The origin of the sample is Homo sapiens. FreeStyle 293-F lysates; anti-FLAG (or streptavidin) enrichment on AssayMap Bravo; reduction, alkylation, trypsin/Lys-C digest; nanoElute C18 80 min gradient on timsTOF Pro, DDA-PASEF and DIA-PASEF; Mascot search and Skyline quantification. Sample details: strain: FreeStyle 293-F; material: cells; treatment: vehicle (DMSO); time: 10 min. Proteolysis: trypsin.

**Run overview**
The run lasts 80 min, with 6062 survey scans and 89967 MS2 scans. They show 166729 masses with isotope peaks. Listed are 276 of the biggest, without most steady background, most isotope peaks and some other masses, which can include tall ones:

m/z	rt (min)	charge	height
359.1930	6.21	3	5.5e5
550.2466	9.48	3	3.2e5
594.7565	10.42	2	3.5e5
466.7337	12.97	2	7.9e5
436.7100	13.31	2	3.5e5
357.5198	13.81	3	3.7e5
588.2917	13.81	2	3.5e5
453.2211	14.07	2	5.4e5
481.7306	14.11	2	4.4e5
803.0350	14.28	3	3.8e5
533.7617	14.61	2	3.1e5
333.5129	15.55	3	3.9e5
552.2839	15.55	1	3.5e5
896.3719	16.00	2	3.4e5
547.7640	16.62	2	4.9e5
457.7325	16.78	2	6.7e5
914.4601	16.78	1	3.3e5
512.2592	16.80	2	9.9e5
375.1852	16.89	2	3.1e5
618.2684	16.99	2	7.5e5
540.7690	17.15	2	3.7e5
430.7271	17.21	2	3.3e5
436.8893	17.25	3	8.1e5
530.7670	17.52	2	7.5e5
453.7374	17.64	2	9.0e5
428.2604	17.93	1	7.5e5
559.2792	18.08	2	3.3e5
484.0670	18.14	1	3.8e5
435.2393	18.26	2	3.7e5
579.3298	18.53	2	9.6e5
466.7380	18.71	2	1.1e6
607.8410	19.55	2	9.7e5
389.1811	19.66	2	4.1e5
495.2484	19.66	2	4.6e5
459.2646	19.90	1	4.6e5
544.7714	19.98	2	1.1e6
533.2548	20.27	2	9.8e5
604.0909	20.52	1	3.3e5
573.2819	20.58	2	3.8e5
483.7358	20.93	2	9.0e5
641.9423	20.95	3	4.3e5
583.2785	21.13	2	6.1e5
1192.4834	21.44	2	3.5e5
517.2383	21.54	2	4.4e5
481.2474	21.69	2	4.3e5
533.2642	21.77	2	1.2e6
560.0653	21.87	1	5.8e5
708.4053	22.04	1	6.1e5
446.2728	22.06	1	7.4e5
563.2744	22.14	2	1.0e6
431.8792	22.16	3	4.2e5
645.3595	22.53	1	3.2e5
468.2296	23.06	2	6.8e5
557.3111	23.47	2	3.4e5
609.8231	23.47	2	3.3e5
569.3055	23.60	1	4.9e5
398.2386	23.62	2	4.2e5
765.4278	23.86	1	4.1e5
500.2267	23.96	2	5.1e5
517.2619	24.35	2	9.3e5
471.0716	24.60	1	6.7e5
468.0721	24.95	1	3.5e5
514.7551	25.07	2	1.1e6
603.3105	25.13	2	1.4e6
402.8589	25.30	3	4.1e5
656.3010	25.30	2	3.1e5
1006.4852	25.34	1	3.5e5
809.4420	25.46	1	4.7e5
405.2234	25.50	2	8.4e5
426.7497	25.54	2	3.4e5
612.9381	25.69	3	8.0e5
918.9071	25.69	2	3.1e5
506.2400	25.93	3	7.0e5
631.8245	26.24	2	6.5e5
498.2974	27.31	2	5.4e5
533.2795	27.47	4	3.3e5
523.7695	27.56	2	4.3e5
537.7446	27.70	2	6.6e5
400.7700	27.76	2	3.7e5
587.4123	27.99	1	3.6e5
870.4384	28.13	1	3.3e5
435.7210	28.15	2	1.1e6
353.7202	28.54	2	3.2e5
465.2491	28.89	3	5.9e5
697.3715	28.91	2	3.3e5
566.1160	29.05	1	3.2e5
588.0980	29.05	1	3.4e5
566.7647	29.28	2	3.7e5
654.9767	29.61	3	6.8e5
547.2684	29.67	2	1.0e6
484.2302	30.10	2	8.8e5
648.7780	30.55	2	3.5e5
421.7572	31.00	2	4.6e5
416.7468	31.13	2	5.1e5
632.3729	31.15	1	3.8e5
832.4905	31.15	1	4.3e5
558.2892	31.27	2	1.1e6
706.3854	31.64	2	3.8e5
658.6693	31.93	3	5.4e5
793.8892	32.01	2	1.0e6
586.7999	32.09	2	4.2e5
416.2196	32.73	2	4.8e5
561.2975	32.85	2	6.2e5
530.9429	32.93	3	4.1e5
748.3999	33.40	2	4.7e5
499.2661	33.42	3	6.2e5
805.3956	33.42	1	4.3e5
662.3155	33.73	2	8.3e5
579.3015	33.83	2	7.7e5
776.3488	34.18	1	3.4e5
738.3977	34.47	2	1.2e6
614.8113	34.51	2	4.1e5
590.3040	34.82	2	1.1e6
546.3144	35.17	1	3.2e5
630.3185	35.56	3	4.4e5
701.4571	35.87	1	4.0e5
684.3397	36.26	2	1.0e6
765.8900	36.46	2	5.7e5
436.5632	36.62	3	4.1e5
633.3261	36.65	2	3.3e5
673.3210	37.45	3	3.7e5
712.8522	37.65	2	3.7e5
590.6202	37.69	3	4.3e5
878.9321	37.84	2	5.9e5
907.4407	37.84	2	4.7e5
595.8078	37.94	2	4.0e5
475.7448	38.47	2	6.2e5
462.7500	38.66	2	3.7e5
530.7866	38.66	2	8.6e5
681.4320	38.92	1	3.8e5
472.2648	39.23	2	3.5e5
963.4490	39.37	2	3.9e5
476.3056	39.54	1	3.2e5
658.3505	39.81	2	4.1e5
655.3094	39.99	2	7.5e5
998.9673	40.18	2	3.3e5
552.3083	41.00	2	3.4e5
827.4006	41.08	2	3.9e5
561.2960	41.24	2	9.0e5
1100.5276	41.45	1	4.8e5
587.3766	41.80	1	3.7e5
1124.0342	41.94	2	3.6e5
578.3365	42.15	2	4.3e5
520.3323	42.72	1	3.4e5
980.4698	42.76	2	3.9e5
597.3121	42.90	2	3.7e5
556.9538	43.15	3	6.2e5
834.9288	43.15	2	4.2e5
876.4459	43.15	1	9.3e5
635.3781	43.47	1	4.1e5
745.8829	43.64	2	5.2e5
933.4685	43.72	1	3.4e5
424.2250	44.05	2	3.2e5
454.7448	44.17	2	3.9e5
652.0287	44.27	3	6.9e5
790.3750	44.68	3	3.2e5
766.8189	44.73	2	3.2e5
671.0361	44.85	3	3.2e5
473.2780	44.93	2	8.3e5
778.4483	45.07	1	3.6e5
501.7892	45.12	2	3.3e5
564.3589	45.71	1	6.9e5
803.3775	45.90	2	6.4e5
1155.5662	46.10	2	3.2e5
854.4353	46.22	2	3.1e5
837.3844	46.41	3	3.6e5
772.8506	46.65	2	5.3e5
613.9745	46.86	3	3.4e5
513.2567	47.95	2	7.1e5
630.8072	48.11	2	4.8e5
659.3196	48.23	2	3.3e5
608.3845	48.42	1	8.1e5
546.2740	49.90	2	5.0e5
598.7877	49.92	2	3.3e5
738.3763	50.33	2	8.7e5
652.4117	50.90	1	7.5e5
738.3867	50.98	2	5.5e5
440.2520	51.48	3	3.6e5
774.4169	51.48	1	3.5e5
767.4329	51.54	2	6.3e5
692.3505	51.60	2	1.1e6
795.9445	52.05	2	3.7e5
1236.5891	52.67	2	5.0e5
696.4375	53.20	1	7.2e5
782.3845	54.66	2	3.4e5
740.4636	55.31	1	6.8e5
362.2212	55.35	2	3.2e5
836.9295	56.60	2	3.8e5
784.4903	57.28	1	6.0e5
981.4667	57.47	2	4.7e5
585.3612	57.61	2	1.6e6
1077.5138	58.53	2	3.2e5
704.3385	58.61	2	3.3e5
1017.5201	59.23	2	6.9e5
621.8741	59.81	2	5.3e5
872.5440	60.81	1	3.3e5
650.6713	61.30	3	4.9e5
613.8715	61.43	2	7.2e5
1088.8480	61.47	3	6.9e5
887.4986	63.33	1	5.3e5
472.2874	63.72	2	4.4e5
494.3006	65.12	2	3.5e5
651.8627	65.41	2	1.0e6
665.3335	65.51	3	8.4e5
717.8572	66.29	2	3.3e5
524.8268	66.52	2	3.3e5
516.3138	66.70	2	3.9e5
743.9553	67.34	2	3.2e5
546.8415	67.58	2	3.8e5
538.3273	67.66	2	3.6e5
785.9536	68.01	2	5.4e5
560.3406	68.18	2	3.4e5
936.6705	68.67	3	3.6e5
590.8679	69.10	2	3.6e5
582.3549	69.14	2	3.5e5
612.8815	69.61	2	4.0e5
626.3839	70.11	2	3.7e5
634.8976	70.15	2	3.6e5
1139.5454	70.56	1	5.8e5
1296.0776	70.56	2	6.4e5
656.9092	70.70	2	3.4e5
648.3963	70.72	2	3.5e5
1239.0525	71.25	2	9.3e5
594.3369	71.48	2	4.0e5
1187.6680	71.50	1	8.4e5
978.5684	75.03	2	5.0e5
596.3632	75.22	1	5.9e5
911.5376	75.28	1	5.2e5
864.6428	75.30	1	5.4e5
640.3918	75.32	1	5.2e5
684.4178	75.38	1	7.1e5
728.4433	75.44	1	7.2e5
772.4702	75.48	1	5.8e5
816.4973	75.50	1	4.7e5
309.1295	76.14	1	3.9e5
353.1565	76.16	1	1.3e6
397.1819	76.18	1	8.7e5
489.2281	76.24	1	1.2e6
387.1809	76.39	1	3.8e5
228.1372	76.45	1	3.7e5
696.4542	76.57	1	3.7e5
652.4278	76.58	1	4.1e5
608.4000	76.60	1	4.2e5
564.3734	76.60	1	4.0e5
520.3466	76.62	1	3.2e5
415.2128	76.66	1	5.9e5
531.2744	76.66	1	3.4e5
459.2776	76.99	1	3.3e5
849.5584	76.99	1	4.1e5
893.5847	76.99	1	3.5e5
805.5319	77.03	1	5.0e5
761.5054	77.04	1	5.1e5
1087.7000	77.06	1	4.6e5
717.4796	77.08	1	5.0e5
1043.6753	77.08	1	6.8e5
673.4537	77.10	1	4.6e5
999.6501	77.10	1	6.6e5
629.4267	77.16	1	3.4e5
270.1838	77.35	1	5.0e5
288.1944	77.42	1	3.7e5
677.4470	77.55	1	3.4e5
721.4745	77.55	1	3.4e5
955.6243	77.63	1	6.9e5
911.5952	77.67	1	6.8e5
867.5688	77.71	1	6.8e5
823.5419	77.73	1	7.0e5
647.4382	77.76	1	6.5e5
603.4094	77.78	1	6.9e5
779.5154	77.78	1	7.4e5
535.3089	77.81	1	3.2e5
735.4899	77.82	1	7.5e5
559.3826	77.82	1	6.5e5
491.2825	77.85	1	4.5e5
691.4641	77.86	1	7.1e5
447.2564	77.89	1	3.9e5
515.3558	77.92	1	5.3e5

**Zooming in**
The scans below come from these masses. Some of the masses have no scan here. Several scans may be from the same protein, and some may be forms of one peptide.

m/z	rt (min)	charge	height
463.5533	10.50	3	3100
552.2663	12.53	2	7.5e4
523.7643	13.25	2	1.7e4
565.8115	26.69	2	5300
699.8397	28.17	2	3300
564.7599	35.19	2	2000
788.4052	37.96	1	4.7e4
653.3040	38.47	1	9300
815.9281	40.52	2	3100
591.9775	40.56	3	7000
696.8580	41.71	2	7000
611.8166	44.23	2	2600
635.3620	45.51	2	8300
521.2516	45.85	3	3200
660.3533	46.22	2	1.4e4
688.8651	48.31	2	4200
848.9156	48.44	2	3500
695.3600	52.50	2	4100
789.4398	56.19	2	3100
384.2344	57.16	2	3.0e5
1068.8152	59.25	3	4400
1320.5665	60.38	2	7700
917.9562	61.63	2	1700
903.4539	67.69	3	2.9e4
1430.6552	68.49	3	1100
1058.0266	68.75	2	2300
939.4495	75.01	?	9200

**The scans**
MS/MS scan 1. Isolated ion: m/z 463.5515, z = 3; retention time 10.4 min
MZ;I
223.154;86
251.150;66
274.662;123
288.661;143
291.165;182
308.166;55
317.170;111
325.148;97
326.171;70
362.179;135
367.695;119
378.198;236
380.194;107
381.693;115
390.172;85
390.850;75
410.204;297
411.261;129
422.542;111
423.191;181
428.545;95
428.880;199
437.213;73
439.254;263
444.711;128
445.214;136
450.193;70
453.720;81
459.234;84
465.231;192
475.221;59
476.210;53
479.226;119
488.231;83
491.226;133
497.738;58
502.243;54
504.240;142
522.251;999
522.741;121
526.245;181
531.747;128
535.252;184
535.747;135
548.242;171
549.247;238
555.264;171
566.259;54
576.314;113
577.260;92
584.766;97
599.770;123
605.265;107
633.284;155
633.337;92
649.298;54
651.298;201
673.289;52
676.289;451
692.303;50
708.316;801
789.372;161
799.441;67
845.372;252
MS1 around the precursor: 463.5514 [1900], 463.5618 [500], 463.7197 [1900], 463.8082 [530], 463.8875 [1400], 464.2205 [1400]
Matches:
1. SGSRSSSLGSTPHE 45%
2. anything else 55%
Marked peaks: 651.298 is y13^2 | 475.221 is b5 | 649.298 is b7 +SS | 325.148 is b7^2 | 381.693 is b8^2 +L | 410.204 is b9^2 +G | 453.720 is b10^2 +S | 504.240 is b11^2 +T | 444.711 is b10-H2O^2 | 445.214 is b10-H2O^2+i

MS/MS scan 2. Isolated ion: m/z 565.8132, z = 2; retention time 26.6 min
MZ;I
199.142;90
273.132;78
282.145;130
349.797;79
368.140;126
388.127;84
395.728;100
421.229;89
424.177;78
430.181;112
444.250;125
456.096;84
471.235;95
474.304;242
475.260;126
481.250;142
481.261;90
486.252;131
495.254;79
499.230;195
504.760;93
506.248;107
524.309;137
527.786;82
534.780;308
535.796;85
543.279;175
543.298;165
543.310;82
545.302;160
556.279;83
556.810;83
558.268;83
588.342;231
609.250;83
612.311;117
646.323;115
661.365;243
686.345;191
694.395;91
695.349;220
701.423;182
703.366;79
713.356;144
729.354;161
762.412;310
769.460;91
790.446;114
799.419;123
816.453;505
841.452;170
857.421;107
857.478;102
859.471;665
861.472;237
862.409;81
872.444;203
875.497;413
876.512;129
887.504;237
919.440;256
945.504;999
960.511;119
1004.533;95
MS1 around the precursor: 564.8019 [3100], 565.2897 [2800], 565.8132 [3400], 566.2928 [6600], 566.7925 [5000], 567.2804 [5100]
Matches:
1. [+57.0215]-KEDINLSVR 70%
2. K[+57.0215]EDINLSVR 15%
Marked peaks (best match): 474.304 is y4 | 588.342 is y5 +N | 701.423 is y6 +I | 816.453 is y7 +D | 945.504 is y8 +E | 543.279 is b4 | 857.421 is b7 +NLS | 799.419 is y7-NH3 | 556.810 is parent-H2O^2

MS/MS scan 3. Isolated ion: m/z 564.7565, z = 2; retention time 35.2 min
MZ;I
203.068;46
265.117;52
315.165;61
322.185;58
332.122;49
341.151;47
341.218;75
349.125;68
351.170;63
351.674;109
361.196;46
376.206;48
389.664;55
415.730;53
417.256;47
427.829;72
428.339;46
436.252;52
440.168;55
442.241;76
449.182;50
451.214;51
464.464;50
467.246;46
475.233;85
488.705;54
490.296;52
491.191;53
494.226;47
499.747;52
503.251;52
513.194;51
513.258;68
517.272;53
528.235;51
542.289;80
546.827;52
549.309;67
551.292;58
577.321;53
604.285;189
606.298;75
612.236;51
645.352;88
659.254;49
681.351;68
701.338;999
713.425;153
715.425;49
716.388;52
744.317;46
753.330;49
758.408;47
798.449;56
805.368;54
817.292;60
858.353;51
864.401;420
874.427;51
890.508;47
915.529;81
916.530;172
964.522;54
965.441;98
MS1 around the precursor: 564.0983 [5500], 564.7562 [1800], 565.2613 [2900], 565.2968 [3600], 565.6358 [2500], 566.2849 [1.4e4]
Matches:
1. YTYPENWR 99%
Marked peaks: 361.196 is y2 +WR | 475.233 is y3 +N | 604.285 is y4 +E | 701.338 is y5 +P | 351.170 is y5^2 | 864.401 is y6 +Y | 965.441 is y7 +T | 265.117 is b2 +YT

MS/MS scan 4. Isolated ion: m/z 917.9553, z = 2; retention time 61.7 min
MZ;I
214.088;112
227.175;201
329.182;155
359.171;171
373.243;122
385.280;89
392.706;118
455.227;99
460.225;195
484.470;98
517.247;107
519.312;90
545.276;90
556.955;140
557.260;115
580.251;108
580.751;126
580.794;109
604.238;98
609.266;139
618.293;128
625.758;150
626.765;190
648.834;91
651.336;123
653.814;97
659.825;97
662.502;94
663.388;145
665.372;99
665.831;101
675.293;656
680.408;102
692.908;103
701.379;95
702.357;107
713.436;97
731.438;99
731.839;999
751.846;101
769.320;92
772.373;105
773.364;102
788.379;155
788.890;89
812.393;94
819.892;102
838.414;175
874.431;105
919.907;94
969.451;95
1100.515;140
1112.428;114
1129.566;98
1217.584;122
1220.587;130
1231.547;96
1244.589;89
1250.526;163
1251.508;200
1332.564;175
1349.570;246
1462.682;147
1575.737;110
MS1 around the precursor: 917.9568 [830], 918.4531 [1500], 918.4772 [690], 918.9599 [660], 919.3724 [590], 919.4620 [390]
Matches:
1. NMITGTSQADC[+57.0215]AVLIVAA 90%
Marked peaks: 373.243 is y4 | 359.171 is b3 +NMI | 460.225 is b4 +T | 517.247 is b5 +G | 618.293 is b6 +T | 1250.526 is b12 | 1349.570 is b13 +V | 1462.682 is b14 +L | 1575.737 is b15 +I | 1332.564 is b13-NH3

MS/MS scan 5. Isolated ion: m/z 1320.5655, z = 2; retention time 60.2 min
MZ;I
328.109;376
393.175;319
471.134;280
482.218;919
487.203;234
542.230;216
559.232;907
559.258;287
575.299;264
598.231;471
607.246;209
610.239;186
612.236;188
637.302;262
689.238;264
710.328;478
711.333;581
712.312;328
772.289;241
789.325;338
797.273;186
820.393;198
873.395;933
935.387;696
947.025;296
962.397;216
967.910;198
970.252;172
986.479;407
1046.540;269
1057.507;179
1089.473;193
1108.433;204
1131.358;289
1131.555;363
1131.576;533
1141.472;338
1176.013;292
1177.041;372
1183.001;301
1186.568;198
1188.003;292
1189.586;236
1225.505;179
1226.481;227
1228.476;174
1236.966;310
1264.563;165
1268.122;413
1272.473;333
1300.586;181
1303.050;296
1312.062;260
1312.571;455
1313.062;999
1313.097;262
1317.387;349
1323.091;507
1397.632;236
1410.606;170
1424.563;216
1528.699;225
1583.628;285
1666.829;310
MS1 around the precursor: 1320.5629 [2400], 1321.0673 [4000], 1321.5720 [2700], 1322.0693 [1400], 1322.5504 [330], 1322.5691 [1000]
Matches:
1. VENTDETYC[+57.0215]IDNEALYDIC[+57.0215]FR 99%
Marked peaks: 482.218 is y3 +C[+57.0215]FR | 710.328 is y5 +DI | 873.395 is y6 +Y | 986.479 is y7 +L | 1057.507 is y8 +A | 1186.568 is y9 +E | 1300.586 is y10 +N | 1528.699 is y12 +ID | 559.232 is b5 | 789.325 is b7 +ET | 1225.505 is b10 +YC[+57.0215]I | 1583.628 is b13 +DNE | 1397.632 is y11-H2O | 967.910 is y15-H2O^2 | 772.289 is b7-NH3 | 1312.062 is parent-NH3^2 | 1312.571 is parent-NH3^2+i | 1313.062 is parent-NH3^2+2i

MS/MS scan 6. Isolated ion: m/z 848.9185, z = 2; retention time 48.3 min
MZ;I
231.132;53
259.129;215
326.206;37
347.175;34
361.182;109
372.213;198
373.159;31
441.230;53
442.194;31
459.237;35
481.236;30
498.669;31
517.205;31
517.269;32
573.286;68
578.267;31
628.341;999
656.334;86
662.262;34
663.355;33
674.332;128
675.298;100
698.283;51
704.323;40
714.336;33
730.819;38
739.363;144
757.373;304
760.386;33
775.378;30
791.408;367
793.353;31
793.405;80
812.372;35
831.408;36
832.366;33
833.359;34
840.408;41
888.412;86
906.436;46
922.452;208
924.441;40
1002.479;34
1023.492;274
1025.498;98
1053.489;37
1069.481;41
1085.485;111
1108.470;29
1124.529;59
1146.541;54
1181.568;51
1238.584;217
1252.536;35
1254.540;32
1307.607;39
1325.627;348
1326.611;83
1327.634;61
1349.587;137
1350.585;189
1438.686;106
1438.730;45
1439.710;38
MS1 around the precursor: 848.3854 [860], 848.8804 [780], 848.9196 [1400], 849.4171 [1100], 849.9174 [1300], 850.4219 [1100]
Matches:
1. AIMRTM[+15.9949]WFAGGFHR 70%
2. AIM[+15.9949]RTMWFAGGFHR 20%
Marked peaks (best match): 459.237 is y3 +FHR | 573.286 is y5 +GG | 791.408 is y7 +FA | 906.436 is b7 | 1053.489 is b8 +F | 1124.529 is b9 +A | 1181.568 is b10 +G | 1238.584 is b11 +G | 888.412 is b7-H2O | 1025.498 is a8 | 840.408 is parent-NH3^2

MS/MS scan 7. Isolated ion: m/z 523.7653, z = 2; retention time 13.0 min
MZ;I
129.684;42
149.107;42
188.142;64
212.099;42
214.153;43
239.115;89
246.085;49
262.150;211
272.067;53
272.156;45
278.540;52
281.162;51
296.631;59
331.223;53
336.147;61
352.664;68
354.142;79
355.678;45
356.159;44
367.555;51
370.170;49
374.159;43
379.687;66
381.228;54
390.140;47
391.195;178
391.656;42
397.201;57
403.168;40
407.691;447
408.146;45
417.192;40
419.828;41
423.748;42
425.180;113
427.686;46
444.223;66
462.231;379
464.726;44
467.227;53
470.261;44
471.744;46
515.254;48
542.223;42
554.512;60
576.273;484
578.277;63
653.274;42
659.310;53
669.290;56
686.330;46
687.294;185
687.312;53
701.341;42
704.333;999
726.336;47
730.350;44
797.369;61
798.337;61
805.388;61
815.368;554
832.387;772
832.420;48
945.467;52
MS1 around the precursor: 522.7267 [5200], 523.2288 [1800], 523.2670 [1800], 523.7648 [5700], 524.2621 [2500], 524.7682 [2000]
Matches:
1. TLQQNAESR 99%
Marked peaks: 262.150 is y2 +SR | 391.195 is y3 +E | 462.231 is y4 +A | 576.273 is y5 +N | 704.333 is y6 +Q | 352.664 is y6^2 | 832.387 is y7 +Q | 945.467 is y8 +L | 444.223 is y4-H2O | 686.330 is y6-H2O | 687.312 is y6-NH3 | 815.368 is y7-NH3 | 407.691 is y7-H2O^2 | 464.726 is y8-NH3^2 | 515.254 is parent-NH3^2

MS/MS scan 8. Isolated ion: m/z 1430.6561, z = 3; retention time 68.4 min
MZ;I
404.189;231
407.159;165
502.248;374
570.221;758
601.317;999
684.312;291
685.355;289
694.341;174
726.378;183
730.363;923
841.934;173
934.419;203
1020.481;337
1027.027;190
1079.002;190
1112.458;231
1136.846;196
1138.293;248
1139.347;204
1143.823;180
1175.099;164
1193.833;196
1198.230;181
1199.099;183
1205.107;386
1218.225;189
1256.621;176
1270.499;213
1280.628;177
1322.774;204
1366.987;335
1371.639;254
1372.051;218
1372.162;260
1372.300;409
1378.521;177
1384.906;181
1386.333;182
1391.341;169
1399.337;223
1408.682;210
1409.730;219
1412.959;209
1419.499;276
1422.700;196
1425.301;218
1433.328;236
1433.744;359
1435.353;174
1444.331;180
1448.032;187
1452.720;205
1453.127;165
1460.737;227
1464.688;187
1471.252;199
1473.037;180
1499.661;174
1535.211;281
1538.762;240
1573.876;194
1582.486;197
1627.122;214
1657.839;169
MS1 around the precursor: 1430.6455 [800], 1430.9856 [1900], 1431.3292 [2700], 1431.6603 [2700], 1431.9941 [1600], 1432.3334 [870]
Matches:
1. VSDTVVEPYNATLSVHQLVENTDETYC[+57.0215]IDNEALYDIC[+57.0215] 90%
Marked peaks: 407.159 is y3 +DIC[+57.0215] | 570.221 is y4 +Y | 1112.458 is y9 | 502.248 is b5 | 601.317 is b6 +V | 730.363 is b7 +E | 1027.027 is b19^2 | 1199.099 is b22^2 +ENT | 1256.621 is b23^2 +D | 1371.639 is b25^2 +ET

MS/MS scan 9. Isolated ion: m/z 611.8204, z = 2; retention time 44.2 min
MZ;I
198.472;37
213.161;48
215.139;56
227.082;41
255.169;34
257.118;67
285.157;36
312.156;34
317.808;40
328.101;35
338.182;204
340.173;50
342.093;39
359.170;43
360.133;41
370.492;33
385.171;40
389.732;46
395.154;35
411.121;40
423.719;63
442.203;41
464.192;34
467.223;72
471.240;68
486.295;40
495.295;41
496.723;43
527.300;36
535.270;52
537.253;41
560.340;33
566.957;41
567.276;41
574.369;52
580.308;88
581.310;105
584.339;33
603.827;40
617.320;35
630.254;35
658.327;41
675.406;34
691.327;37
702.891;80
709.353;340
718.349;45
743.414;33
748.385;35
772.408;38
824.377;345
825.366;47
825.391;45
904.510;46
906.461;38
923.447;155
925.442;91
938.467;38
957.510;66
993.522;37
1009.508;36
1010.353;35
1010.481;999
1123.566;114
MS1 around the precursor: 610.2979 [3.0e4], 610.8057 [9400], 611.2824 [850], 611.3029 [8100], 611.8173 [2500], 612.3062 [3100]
Matches:
1. VISVDELEYR 99%
Marked peaks: 338.182 is y2 +YR | 467.223 is y3 +E | 580.308 is y4 +L | 709.353 is y5 +E | 824.377 is y6 +D | 923.447 is y7 +V | 1010.481 is y8 +S | 1123.566 is y9 +I | 213.161 is b2 +VI

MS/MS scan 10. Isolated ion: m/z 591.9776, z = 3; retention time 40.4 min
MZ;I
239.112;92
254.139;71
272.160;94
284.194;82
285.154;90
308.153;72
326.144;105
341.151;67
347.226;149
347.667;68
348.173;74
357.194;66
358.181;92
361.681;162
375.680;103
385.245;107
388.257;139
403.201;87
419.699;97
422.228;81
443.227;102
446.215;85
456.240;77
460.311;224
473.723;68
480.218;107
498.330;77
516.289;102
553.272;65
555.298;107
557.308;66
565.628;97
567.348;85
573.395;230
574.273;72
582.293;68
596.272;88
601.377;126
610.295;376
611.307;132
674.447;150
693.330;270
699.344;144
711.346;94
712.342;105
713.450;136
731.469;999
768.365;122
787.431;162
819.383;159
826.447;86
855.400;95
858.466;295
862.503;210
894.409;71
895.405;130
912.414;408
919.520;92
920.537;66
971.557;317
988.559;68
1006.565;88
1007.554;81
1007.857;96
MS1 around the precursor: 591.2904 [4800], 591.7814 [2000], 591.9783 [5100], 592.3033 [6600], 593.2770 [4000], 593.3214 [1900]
Matches:
1. THSLGGGTGSGMGTLLISK 50%
2. THSLGGGTGSGMGTLLLSK 50%
Marked peaks (best match): 347.226 is y3 +ISK | 460.311 is y4 +L | 573.395 is y5 +L | 674.447 is y6 +T | 731.469 is y7 +G | 862.503 is y8 +M | 919.520 is y9 +G | 1006.565 is y10 +S | 239.112 is b2 +TH | 326.144 is b3 +S | 553.272 is b6 +LGG | 610.295 is b7 +G | 711.346 is b8 +T | 768.365 is b9 +G | 855.400 is b10 +S | 912.414 is b11 +G | 713.450 is y7-H2O | 988.559 is y10-H2O | 693.330 is b8-H2O | 375.680 is b9-H2O^2 | 894.409 is b11-H2O | 272.160 is internal-GTL | 285.154 is internal-LGGG | 385.245 is internal-GTLL | 403.201 is internal-MGTL

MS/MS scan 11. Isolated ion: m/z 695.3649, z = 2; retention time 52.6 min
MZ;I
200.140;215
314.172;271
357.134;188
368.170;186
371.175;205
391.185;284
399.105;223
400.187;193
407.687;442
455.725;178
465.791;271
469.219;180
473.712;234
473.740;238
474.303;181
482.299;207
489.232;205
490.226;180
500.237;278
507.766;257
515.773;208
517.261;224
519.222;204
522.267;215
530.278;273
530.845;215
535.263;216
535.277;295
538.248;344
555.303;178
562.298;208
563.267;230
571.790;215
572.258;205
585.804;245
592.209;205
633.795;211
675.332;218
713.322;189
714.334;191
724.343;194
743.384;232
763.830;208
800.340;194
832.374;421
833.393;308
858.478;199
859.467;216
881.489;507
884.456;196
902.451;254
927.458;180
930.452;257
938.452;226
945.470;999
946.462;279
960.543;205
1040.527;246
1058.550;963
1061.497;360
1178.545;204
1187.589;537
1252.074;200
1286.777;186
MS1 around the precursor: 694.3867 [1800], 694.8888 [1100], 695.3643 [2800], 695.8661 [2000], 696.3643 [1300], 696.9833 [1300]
Matches:
1. KDGNASGTTLLEAL 75%
2. anything else 25%
Marked peaks: 832.374 is b9 | 945.470 is b10 +L | 1058.550 is b11 +L | 1187.589 is b12 +E | 314.172 is y3-H2O | 713.322 is b8-H2O | 407.687 is b9-H2O^2 | 927.458 is b10-H2O | 1040.527 is b11-H2O

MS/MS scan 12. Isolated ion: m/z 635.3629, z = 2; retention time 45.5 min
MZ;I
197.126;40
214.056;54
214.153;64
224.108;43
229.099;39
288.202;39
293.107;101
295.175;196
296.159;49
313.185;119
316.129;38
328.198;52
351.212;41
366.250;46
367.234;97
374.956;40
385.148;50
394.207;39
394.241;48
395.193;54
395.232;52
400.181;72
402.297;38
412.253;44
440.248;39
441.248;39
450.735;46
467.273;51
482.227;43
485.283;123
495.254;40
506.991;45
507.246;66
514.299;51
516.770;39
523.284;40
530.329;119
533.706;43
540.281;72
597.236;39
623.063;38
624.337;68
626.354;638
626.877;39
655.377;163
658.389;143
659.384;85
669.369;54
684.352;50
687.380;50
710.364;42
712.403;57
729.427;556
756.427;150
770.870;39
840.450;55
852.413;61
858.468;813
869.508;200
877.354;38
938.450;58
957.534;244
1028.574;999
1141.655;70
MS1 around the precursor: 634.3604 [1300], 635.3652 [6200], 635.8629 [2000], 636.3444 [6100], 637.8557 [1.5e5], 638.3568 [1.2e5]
Matches:
1. QIAVEAQEILR 99%
Marked peaks: 288.202 is y2 +LR | 530.329 is y4 +EI | 658.389 is y5 +Q | 729.427 is y6 +A | 858.468 is y7 +E | 957.534 is y8 +V | 1028.574 is y9 +A | 1141.655 is y10 +I | 313.185 is b3 +QIA | 412.253 is b4 +V | 712.403 is y6-NH3 | 840.450 is y7-H2O | 295.175 is b3-H2O | 296.159 is b3-NH3 | 394.241 is b4-H2O | 395.232 is b4-NH3 | 523.284 is b5-H2O | 852.413 is b8-NH3 | 214.153 is a2 | 626.354 is parent-H2O^2

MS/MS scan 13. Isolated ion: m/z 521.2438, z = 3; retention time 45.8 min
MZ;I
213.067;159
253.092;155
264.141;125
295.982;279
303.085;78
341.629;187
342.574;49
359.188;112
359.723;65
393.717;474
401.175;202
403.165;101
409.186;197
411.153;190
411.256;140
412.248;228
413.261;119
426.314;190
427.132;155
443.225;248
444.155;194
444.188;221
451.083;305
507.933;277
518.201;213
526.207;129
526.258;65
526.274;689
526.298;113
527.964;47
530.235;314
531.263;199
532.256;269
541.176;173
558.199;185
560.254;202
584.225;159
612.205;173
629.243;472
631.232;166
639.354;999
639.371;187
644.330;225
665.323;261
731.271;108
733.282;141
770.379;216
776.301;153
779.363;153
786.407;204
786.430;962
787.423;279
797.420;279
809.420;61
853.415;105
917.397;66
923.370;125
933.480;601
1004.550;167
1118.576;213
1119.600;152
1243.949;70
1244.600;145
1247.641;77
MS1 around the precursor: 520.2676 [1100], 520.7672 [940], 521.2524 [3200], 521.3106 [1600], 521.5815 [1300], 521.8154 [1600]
Matches:
1. [+57.0215]-C[+57.0215]PENAFFLDHVR 70%
2. anything else 30%
Marked peaks: 526.274 is y4 | 639.354 is y5 +L | 786.430 is y6 +F | 393.717 is y6^2 | 933.480 is y7 +F | 1004.550 is y8 +A | 1118.576 is y9 +N | 1247.641 is y10 +E | 444.155 is b3 +[+57.0215]-C[+57.0215]PE | 558.199 is b4 +N | 629.243 is b5 +A | 776.301 is b6 +F | 923.370 is b7 +F | 541.176 is b4-NH3 | 612.205 is b5-NH3 | 253.092 is internal-DH

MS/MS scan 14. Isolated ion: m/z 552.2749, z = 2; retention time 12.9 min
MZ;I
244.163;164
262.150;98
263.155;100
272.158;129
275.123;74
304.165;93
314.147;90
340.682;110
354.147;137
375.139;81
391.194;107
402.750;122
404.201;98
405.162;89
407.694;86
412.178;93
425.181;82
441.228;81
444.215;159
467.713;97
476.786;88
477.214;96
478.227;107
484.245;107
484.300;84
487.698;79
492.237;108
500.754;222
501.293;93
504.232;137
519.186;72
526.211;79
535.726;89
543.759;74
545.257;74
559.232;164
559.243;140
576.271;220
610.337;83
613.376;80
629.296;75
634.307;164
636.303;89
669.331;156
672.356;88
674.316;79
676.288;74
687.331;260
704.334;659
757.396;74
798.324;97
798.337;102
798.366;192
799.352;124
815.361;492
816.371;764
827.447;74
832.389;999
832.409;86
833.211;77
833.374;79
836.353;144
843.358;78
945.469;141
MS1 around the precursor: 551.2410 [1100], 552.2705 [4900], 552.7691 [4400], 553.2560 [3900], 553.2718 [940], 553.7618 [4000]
Compared with scan 7, this peptide measures about 57.02 Da heavier. Recurring here: that scan's y2, y3, y5, y6, y7 and y8.
Matches:
1. [+57.0215]-TLQQNAESR 80%
2. anything else 20%
Marked peaks: 262.150 is y2 +SR | 391.194 is y3 +E | 576.271 is y5 +NA | 704.334 is y6 +Q | 832.389 is y7 +Q | 945.469 is y8 +L | 272.158 is b2 +[+57.0215]-TL | 444.215 is y4-H2O | 559.243 is y5-NH3 | 815.361 is y7-NH3 | 407.694 is y7-H2O^2 | 244.163 is a2 | 543.759 is parent-NH3^2 | 314.147 is internal-QNA

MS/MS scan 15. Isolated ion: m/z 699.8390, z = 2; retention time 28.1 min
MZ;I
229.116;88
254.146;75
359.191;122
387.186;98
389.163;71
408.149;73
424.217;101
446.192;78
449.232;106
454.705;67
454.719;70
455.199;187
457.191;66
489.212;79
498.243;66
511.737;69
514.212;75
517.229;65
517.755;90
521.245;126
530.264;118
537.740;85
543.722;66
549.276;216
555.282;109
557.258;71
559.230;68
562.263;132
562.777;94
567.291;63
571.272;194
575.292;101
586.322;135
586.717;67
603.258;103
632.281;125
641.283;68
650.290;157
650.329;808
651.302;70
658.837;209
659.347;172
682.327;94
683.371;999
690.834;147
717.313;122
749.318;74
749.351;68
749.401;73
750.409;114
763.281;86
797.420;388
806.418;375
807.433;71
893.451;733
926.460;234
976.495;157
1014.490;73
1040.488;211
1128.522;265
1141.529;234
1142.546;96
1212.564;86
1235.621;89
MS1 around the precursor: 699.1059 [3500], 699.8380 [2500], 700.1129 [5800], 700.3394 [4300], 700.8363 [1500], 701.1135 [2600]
Matches:
1. VSATM[+15.9949]SGVTTC[+57.0215]LR 99%
Marked peaks: 549.276 is y4 | 650.329 is y5 +T | 749.401 is y6 +V | 806.418 is y7 +G | 893.451 is y8 +S | 1040.488 is y9 +M[+15.9949] | 1141.529 is y10 +T | 571.272 is y10^2 | 1212.564 is y11 +A | 359.191 is b4 | 650.290 is b7 +M[+15.9949]SG | 749.351 is b8 +V | 976.495 is y9-CH4SO | 511.737 is y9-H2O^2 | 562.263 is y10-H2O^2 | 632.281 is b7-H2O | 690.834 is parent-H2O^2

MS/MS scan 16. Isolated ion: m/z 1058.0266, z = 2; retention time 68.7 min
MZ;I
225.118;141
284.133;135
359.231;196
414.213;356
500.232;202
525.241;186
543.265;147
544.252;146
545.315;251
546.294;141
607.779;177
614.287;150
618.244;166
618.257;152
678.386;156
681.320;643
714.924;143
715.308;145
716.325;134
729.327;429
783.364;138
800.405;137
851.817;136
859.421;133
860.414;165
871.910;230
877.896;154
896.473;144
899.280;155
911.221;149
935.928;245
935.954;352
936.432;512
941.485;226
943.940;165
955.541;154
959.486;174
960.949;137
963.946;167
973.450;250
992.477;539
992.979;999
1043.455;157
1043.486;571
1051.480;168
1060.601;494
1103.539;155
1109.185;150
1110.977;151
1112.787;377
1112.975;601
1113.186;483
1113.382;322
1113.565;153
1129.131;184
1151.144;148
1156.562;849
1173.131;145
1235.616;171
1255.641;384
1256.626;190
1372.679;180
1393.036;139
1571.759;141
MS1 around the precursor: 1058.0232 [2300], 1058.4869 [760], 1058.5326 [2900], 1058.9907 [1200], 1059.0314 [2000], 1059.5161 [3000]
Matches:
1. VHTVEDYQAIVDAEWNIL 90%
Marked peaks: 359.231 is y3 +NIL | 545.315 is y4 +W | 860.414 is y7 +DAE | 959.486 is y8 +V | 681.320 is b6 | 1043.486 is b9 +YQA | 1156.562 is b10 +I | 1255.641 is b11 +V | 935.928 is b16^2 | 992.477 is b17^2 +I | 941.485 is y8-H2O | 414.213 is internal-WNI | 936.432 is b16^2+i | 992.979 is b17^2+i

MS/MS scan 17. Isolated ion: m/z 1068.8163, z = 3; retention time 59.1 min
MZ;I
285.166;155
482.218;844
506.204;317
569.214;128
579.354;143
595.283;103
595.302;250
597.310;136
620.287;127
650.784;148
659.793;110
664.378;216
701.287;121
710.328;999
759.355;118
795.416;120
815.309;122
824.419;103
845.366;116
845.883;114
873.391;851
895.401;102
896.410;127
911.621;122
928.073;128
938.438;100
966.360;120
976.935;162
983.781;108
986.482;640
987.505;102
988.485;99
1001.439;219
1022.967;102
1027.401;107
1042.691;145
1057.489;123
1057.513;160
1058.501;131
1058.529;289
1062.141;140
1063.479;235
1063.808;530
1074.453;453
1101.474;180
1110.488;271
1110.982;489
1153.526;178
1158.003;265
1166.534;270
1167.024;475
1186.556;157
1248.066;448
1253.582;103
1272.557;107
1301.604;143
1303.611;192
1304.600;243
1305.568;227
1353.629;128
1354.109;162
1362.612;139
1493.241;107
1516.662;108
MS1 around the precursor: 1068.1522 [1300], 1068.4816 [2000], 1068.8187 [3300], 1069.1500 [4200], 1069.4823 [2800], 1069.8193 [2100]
Against scan 5, this peptide measures about 564.31 Da heavier. Recurring here: scan 5's y3, y5, y6, y7, y8 and y9. Shifted by that mass: scan 5's b7 to 1353.629 (b12 here).
Matches:
1. SVHQLVENTDETYC[+57.0215]IDNEALYDIC[+57.0215]FR 90%
Marked peaks: 482.218 is y3 +C[+57.0215]FR | 595.302 is y4 +I | 710.328 is y5 +D | 873.391 is y6 +Y | 986.482 is y7 +L | 1057.513 is y8 +A | 1186.556 is y9 +E | 976.935 is y15^2 | 664.378 is b6 | 1353.629 is b12 | 895.401 is b15^2 +YC[+57.0215]I | 1074.453 is b18^2 +DNE | 1248.066 is b21^2 +ALY | 1305.568 is b22^2 +D | 1101.474 is b19-NH3^2 | 1158.003 is b20-NH3^2

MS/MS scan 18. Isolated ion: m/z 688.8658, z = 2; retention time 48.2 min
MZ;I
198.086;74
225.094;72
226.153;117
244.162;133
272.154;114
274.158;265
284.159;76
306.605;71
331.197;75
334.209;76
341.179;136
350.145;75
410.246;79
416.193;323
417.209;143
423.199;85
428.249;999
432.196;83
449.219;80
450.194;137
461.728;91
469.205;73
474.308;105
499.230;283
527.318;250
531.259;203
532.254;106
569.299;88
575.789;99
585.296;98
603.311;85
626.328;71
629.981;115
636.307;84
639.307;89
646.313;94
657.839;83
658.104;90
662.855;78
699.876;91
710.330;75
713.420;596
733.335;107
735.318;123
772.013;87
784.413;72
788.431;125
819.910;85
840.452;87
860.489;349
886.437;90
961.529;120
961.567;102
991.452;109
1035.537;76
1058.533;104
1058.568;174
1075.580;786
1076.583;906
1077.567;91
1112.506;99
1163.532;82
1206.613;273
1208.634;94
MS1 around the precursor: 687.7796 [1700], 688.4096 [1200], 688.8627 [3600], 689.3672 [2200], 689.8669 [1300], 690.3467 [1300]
Matches:
1. [+57.0215]-IMNTFSVVPSPK 75%
2. anything else 25%
Marked peaks: 244.162 is y2 +PK | 331.197 is y3 +S | 428.249 is y4 +P | 527.318 is y5 +V | 713.420 is y7 +SV | 860.489 is y8 +F | 961.529 is y9 +T | 1075.580 is y10 +N | 1206.613 is y11 +M | 416.193 is b3 +[+57.0215]-IMN | 226.153 is y2-H2O | 410.246 is y4-H2O | 1058.568 is y10-NH3 | 499.230 is b4-H2O | 646.313 is b5-H2O | 733.335 is b6-H2O | 274.158 is a2 | 284.159 is internal-VPS | 450.194 is internal-NTFS | 1076.583 is y10+i

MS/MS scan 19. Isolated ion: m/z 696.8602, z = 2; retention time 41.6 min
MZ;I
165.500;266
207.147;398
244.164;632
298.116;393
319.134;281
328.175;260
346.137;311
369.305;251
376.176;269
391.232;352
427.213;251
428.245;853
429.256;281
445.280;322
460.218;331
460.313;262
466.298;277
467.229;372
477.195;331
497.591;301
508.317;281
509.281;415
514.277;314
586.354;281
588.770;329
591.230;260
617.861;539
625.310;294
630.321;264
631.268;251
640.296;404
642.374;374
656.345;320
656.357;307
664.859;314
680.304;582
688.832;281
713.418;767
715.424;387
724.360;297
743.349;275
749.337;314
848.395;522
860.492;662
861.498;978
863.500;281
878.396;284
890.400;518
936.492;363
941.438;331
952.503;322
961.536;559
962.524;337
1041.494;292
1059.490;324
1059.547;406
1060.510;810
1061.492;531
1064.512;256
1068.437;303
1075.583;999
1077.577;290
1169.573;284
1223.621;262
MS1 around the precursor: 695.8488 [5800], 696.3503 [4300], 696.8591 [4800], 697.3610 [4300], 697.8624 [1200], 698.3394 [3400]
Matches:
1. [+57.0215]-IM[+15.9949]NTFSVVPSPK 85%
2. anything else 15%
Marked peaks: 244.164 is y2 +PK | 428.245 is y4 +PS | 713.418 is y7 +SVV | 860.492 is y8 +F | 961.536 is y9 +T | 1075.583 is y10 +N | 680.304 is b5 | 749.337 is b6-H2O | 848.395 is b7-H2O | 664.859 is parent-CH4SO^2

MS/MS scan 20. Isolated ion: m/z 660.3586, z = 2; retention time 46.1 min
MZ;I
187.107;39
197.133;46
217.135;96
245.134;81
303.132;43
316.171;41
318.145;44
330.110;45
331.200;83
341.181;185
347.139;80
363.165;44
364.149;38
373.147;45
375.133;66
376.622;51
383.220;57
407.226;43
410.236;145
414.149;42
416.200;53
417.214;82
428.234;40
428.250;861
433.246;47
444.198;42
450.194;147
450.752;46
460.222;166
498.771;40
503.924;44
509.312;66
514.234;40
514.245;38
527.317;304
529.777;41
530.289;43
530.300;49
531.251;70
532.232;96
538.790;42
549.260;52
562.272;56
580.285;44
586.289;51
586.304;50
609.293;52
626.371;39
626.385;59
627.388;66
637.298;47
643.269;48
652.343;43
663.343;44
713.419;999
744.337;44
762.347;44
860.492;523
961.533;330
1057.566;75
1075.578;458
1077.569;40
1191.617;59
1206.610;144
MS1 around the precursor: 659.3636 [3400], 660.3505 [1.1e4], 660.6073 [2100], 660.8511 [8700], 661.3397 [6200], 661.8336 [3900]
Against scan 19, this peptide measures about 73.00 Da lighter. Recurring here: scan 19's y4, y7, y8, y9 and y10.
Matches:
1. IMNTFSVVPSPK 99%
Marked peaks: 331.200 is y3 +SPK | 428.250 is y4 +P | 527.317 is y5 +V | 626.385 is y6 +V | 713.419 is y7 +S | 860.492 is y8 +F | 961.533 is y9 +T | 1075.578 is y10 +N | 1206.610 is y11 +M | 245.134 is b2 +IM | 460.222 is b4 +NT | 410.236 is y4-H2O | 509.312 is y5-H2O | 1057.566 is y10-H2O | 529.777 is y10-NH3^2 | 217.135 is a2 | 187.107 is internal-SV | 347.139 is internal-MNT | 363.165 is internal-NTF | 433.246 is internal-FSVV | 450.194 is internal-NTFS

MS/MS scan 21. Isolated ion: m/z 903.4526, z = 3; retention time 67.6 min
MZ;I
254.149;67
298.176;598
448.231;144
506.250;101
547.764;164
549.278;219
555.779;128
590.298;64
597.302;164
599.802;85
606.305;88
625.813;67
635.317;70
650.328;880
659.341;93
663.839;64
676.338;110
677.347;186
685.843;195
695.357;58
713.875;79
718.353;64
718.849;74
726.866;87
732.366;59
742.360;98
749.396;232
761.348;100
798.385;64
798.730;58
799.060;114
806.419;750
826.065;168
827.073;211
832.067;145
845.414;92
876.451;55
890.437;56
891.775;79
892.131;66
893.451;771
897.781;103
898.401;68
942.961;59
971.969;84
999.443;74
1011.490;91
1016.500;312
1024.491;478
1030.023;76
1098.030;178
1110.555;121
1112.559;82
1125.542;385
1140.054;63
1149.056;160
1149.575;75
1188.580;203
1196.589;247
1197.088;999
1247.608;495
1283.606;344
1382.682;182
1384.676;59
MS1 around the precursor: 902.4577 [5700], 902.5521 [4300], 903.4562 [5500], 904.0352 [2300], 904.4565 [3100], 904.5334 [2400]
Compared with scan 15, the neutral mass is about 1309.67 Da heavier. Shared peaks include that scan's y4, y5, y6, y7 and y8.
Matches:
1. LTTPTYGDLNHLVSATMSGVTTC[+57.0215]LR 99%
Marked peaks: 448.231 is y3 +C[+57.0215]LR | 549.278 is y4 +T | 650.328 is y5 +T | 749.396 is y6 +V | 806.419 is y7 +G | 893.451 is y8 +S | 1024.491 is y9 +M | 1125.542 is y10 +T | 1196.589 is y11 +A | 1283.606 is y12 +S | 1382.682 is y13 +V | 1016.500 is y19^2 | 1098.030 is y20^2 +Y | 1197.088 is y22^2 +PT | 798.385 is y22^3 | 1247.608 is y23^2 +T | 677.347 is b6 | 663.839 is b12^2 | 1030.023 is b20^2 | 732.366 is y6-NH3 | 1140.054 is y21-NH3^2 | 1188.580 is y22-NH3^2 | 298.176 is b3-H2O | 659.341 is b6-H2O | 942.961 is b18-H2O^2 | 971.969 is b19-NH3^2 | 897.781 is parent-NH3^3

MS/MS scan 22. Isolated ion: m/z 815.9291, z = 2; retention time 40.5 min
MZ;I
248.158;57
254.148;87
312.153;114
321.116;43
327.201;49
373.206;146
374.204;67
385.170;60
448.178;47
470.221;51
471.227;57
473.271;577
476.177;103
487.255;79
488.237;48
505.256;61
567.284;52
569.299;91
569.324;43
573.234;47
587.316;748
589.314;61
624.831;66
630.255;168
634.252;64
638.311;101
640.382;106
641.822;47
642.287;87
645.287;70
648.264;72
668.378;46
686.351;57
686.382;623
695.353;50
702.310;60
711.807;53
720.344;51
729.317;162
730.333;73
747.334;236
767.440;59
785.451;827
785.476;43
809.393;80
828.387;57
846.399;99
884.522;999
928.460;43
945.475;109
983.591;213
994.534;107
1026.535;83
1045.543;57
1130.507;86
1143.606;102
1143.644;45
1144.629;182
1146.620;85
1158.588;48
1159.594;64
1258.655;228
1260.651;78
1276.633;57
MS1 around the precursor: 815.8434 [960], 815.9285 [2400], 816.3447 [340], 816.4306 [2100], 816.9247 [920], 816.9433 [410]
Matches:
1. GTLTDC[+57.0215]VVVVNPQTK 99%
Marked peaks: 248.158 is y2 +TK | 473.271 is y4 +PQ | 587.316 is y5 +N | 686.382 is y6 +V | 785.451 is y7 +V | 884.522 is y8 +V | 983.591 is y9 +V | 1143.606 is y10 +C[+57.0215] | 1258.655 is y11 +D | 373.206 is b4 | 488.237 is b5 +D | 648.264 is b6 +C[+57.0215] | 747.334 is b7 +V | 846.399 is b8 +V | 945.475 is b9 +V | 1158.588 is b11 +VN | 569.299 is y5-H2O | 668.378 is y6-H2O | 767.440 is y7-H2O | 254.148 is b3-H2O | 470.221 is b5-H2O | 630.255 is b6-H2O | 729.317 is b7-H2O | 828.387 is b8-H2O | 1026.535 is b10-H2O | 476.177 is internal-TDC[+57.0215]V | 1159.594 is b11+i

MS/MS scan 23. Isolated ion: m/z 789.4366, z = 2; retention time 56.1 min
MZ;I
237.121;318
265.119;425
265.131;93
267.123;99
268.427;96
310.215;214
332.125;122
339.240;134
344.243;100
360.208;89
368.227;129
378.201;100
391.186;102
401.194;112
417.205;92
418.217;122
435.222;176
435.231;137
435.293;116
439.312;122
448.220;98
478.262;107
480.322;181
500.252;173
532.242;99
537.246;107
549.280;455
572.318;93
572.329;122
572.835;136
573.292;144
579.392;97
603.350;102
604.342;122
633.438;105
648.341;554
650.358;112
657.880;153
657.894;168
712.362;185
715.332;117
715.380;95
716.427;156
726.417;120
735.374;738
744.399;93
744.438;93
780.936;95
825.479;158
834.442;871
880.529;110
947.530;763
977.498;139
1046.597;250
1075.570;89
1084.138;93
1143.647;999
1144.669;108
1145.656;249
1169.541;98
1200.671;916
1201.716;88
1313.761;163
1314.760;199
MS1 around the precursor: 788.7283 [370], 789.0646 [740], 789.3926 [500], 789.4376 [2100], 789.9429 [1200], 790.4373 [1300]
Matches:
1. TYIGPVLVSVNPYR 99%
Marked peaks: 435.231 is y3 +PYR | 549.280 is y4 +N | 648.341 is y5 +V | 735.374 is y6 +S | 834.442 is y7 +V | 947.530 is y8 +L | 1046.597 is y9 +V | 572.329 is y10^2 +P | 1200.671 is y11 +G | 1313.761 is y12 +I | 265.119 is b2 +TY | 378.201 is b3 +I | 435.222 is b4 +G | 744.438 is b7 +PVL | 1143.647 is b11 | 418.217 is y3-NH3 | 532.242 is y4-NH3 | 726.417 is b7-H2O | 825.479 is b8-H2O | 237.121 is a2 | 780.936 is parent-NH3^2 | 572.835 is y10^2+i | 1314.760 is y12+i

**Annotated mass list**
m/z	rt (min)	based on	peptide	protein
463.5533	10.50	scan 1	SGSRSSSLGSTPHE (only a guess)	EIF4ENIF1, if the peptide is right
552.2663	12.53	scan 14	[+57.0215]-TLQQNAESR (uncertain)	BAG2, if the peptide is right
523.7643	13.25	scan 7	TLQQNAESR	BAG2
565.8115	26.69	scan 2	[+57.0215]-KEDINLSVR (site uncertain)	TRIP13
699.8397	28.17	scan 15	VSATM[+15.9949]SGVTTC[+57.0215]LR	TUBB (or a close relative)
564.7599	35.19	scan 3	YTYPENWR	EEF1G
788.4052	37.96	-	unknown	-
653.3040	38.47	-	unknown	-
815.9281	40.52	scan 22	GTLTDC[+57.0215]VVVVNPQTK	HNRNPA0
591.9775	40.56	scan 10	THSLGGGTGSGMGTLLISK (I or L uncertain)	TUBB (or a close relative)
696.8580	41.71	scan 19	[+57.0215]-IM[+15.9949]NTFSVVPSPK	TUBB (or a close relative)
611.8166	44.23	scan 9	VISVDELEYR	EIF4ENIF1
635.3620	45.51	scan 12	QIAVEAQEILR	FLOT2
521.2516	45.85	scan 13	[+57.0215]-C[+57.0215]PENAFFLDHVR (uncertain)	MYO1C, if the peptide is right
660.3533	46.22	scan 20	IMNTFSVVPSPK	TUBB (or a close relative)
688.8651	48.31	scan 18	[+57.0215]-IMNTFSVVPSPK (uncertain)	TUBB (or a close relative), if the peptide is right
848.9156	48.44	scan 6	AIMRTM[+15.9949]WFAGGFHR (site uncertain)	LPCAT1
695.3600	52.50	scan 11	KDGNASGTTLLEAL (uncertain)	EEF1A1 (or a close relative), if the peptide is right
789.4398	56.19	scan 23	TYIGPVLVSVNPYR	MYO1C
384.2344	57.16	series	probably an ethoxylated polymer, one of a series 44.026 Da apart in neutral mass	-
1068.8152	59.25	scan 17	SVHQLVENTDETYC[+57.0215]IDNEALYDIC[+57.0215]FR	TUBB (or a close relative)
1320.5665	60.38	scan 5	VENTDETYC[+57.0215]IDNEALYDIC[+57.0215]FR	TUBB (or a close relative)
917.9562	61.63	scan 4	NMITGTSQADC[+57.0215]AVLIVAA	EEF1A1 (or a close relative)
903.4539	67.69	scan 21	LTTPTYGDLNHLVSATMSGVTTC[+57.0215]LR	TUBB (or a close relative)
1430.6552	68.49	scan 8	VSDTVVEPYNATLSVHQLVENTDETYC[+57.0215]IDNEALYDIC[+57.0215]	TUBB (or a close relative)
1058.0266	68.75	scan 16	VHTVEDYQAIVDAEWNIL	CCT7
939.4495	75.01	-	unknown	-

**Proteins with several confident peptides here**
- Scans 5, 8, 10, 15, 17, 19, 20 and 21: 7 peptides of Tubulin beta chain (TUBB, P07437). These scans cover residues 136-154, 163-213 and 217-241 of its 444 residues. Each could also come from a close relative. Scan 18 may belong here too.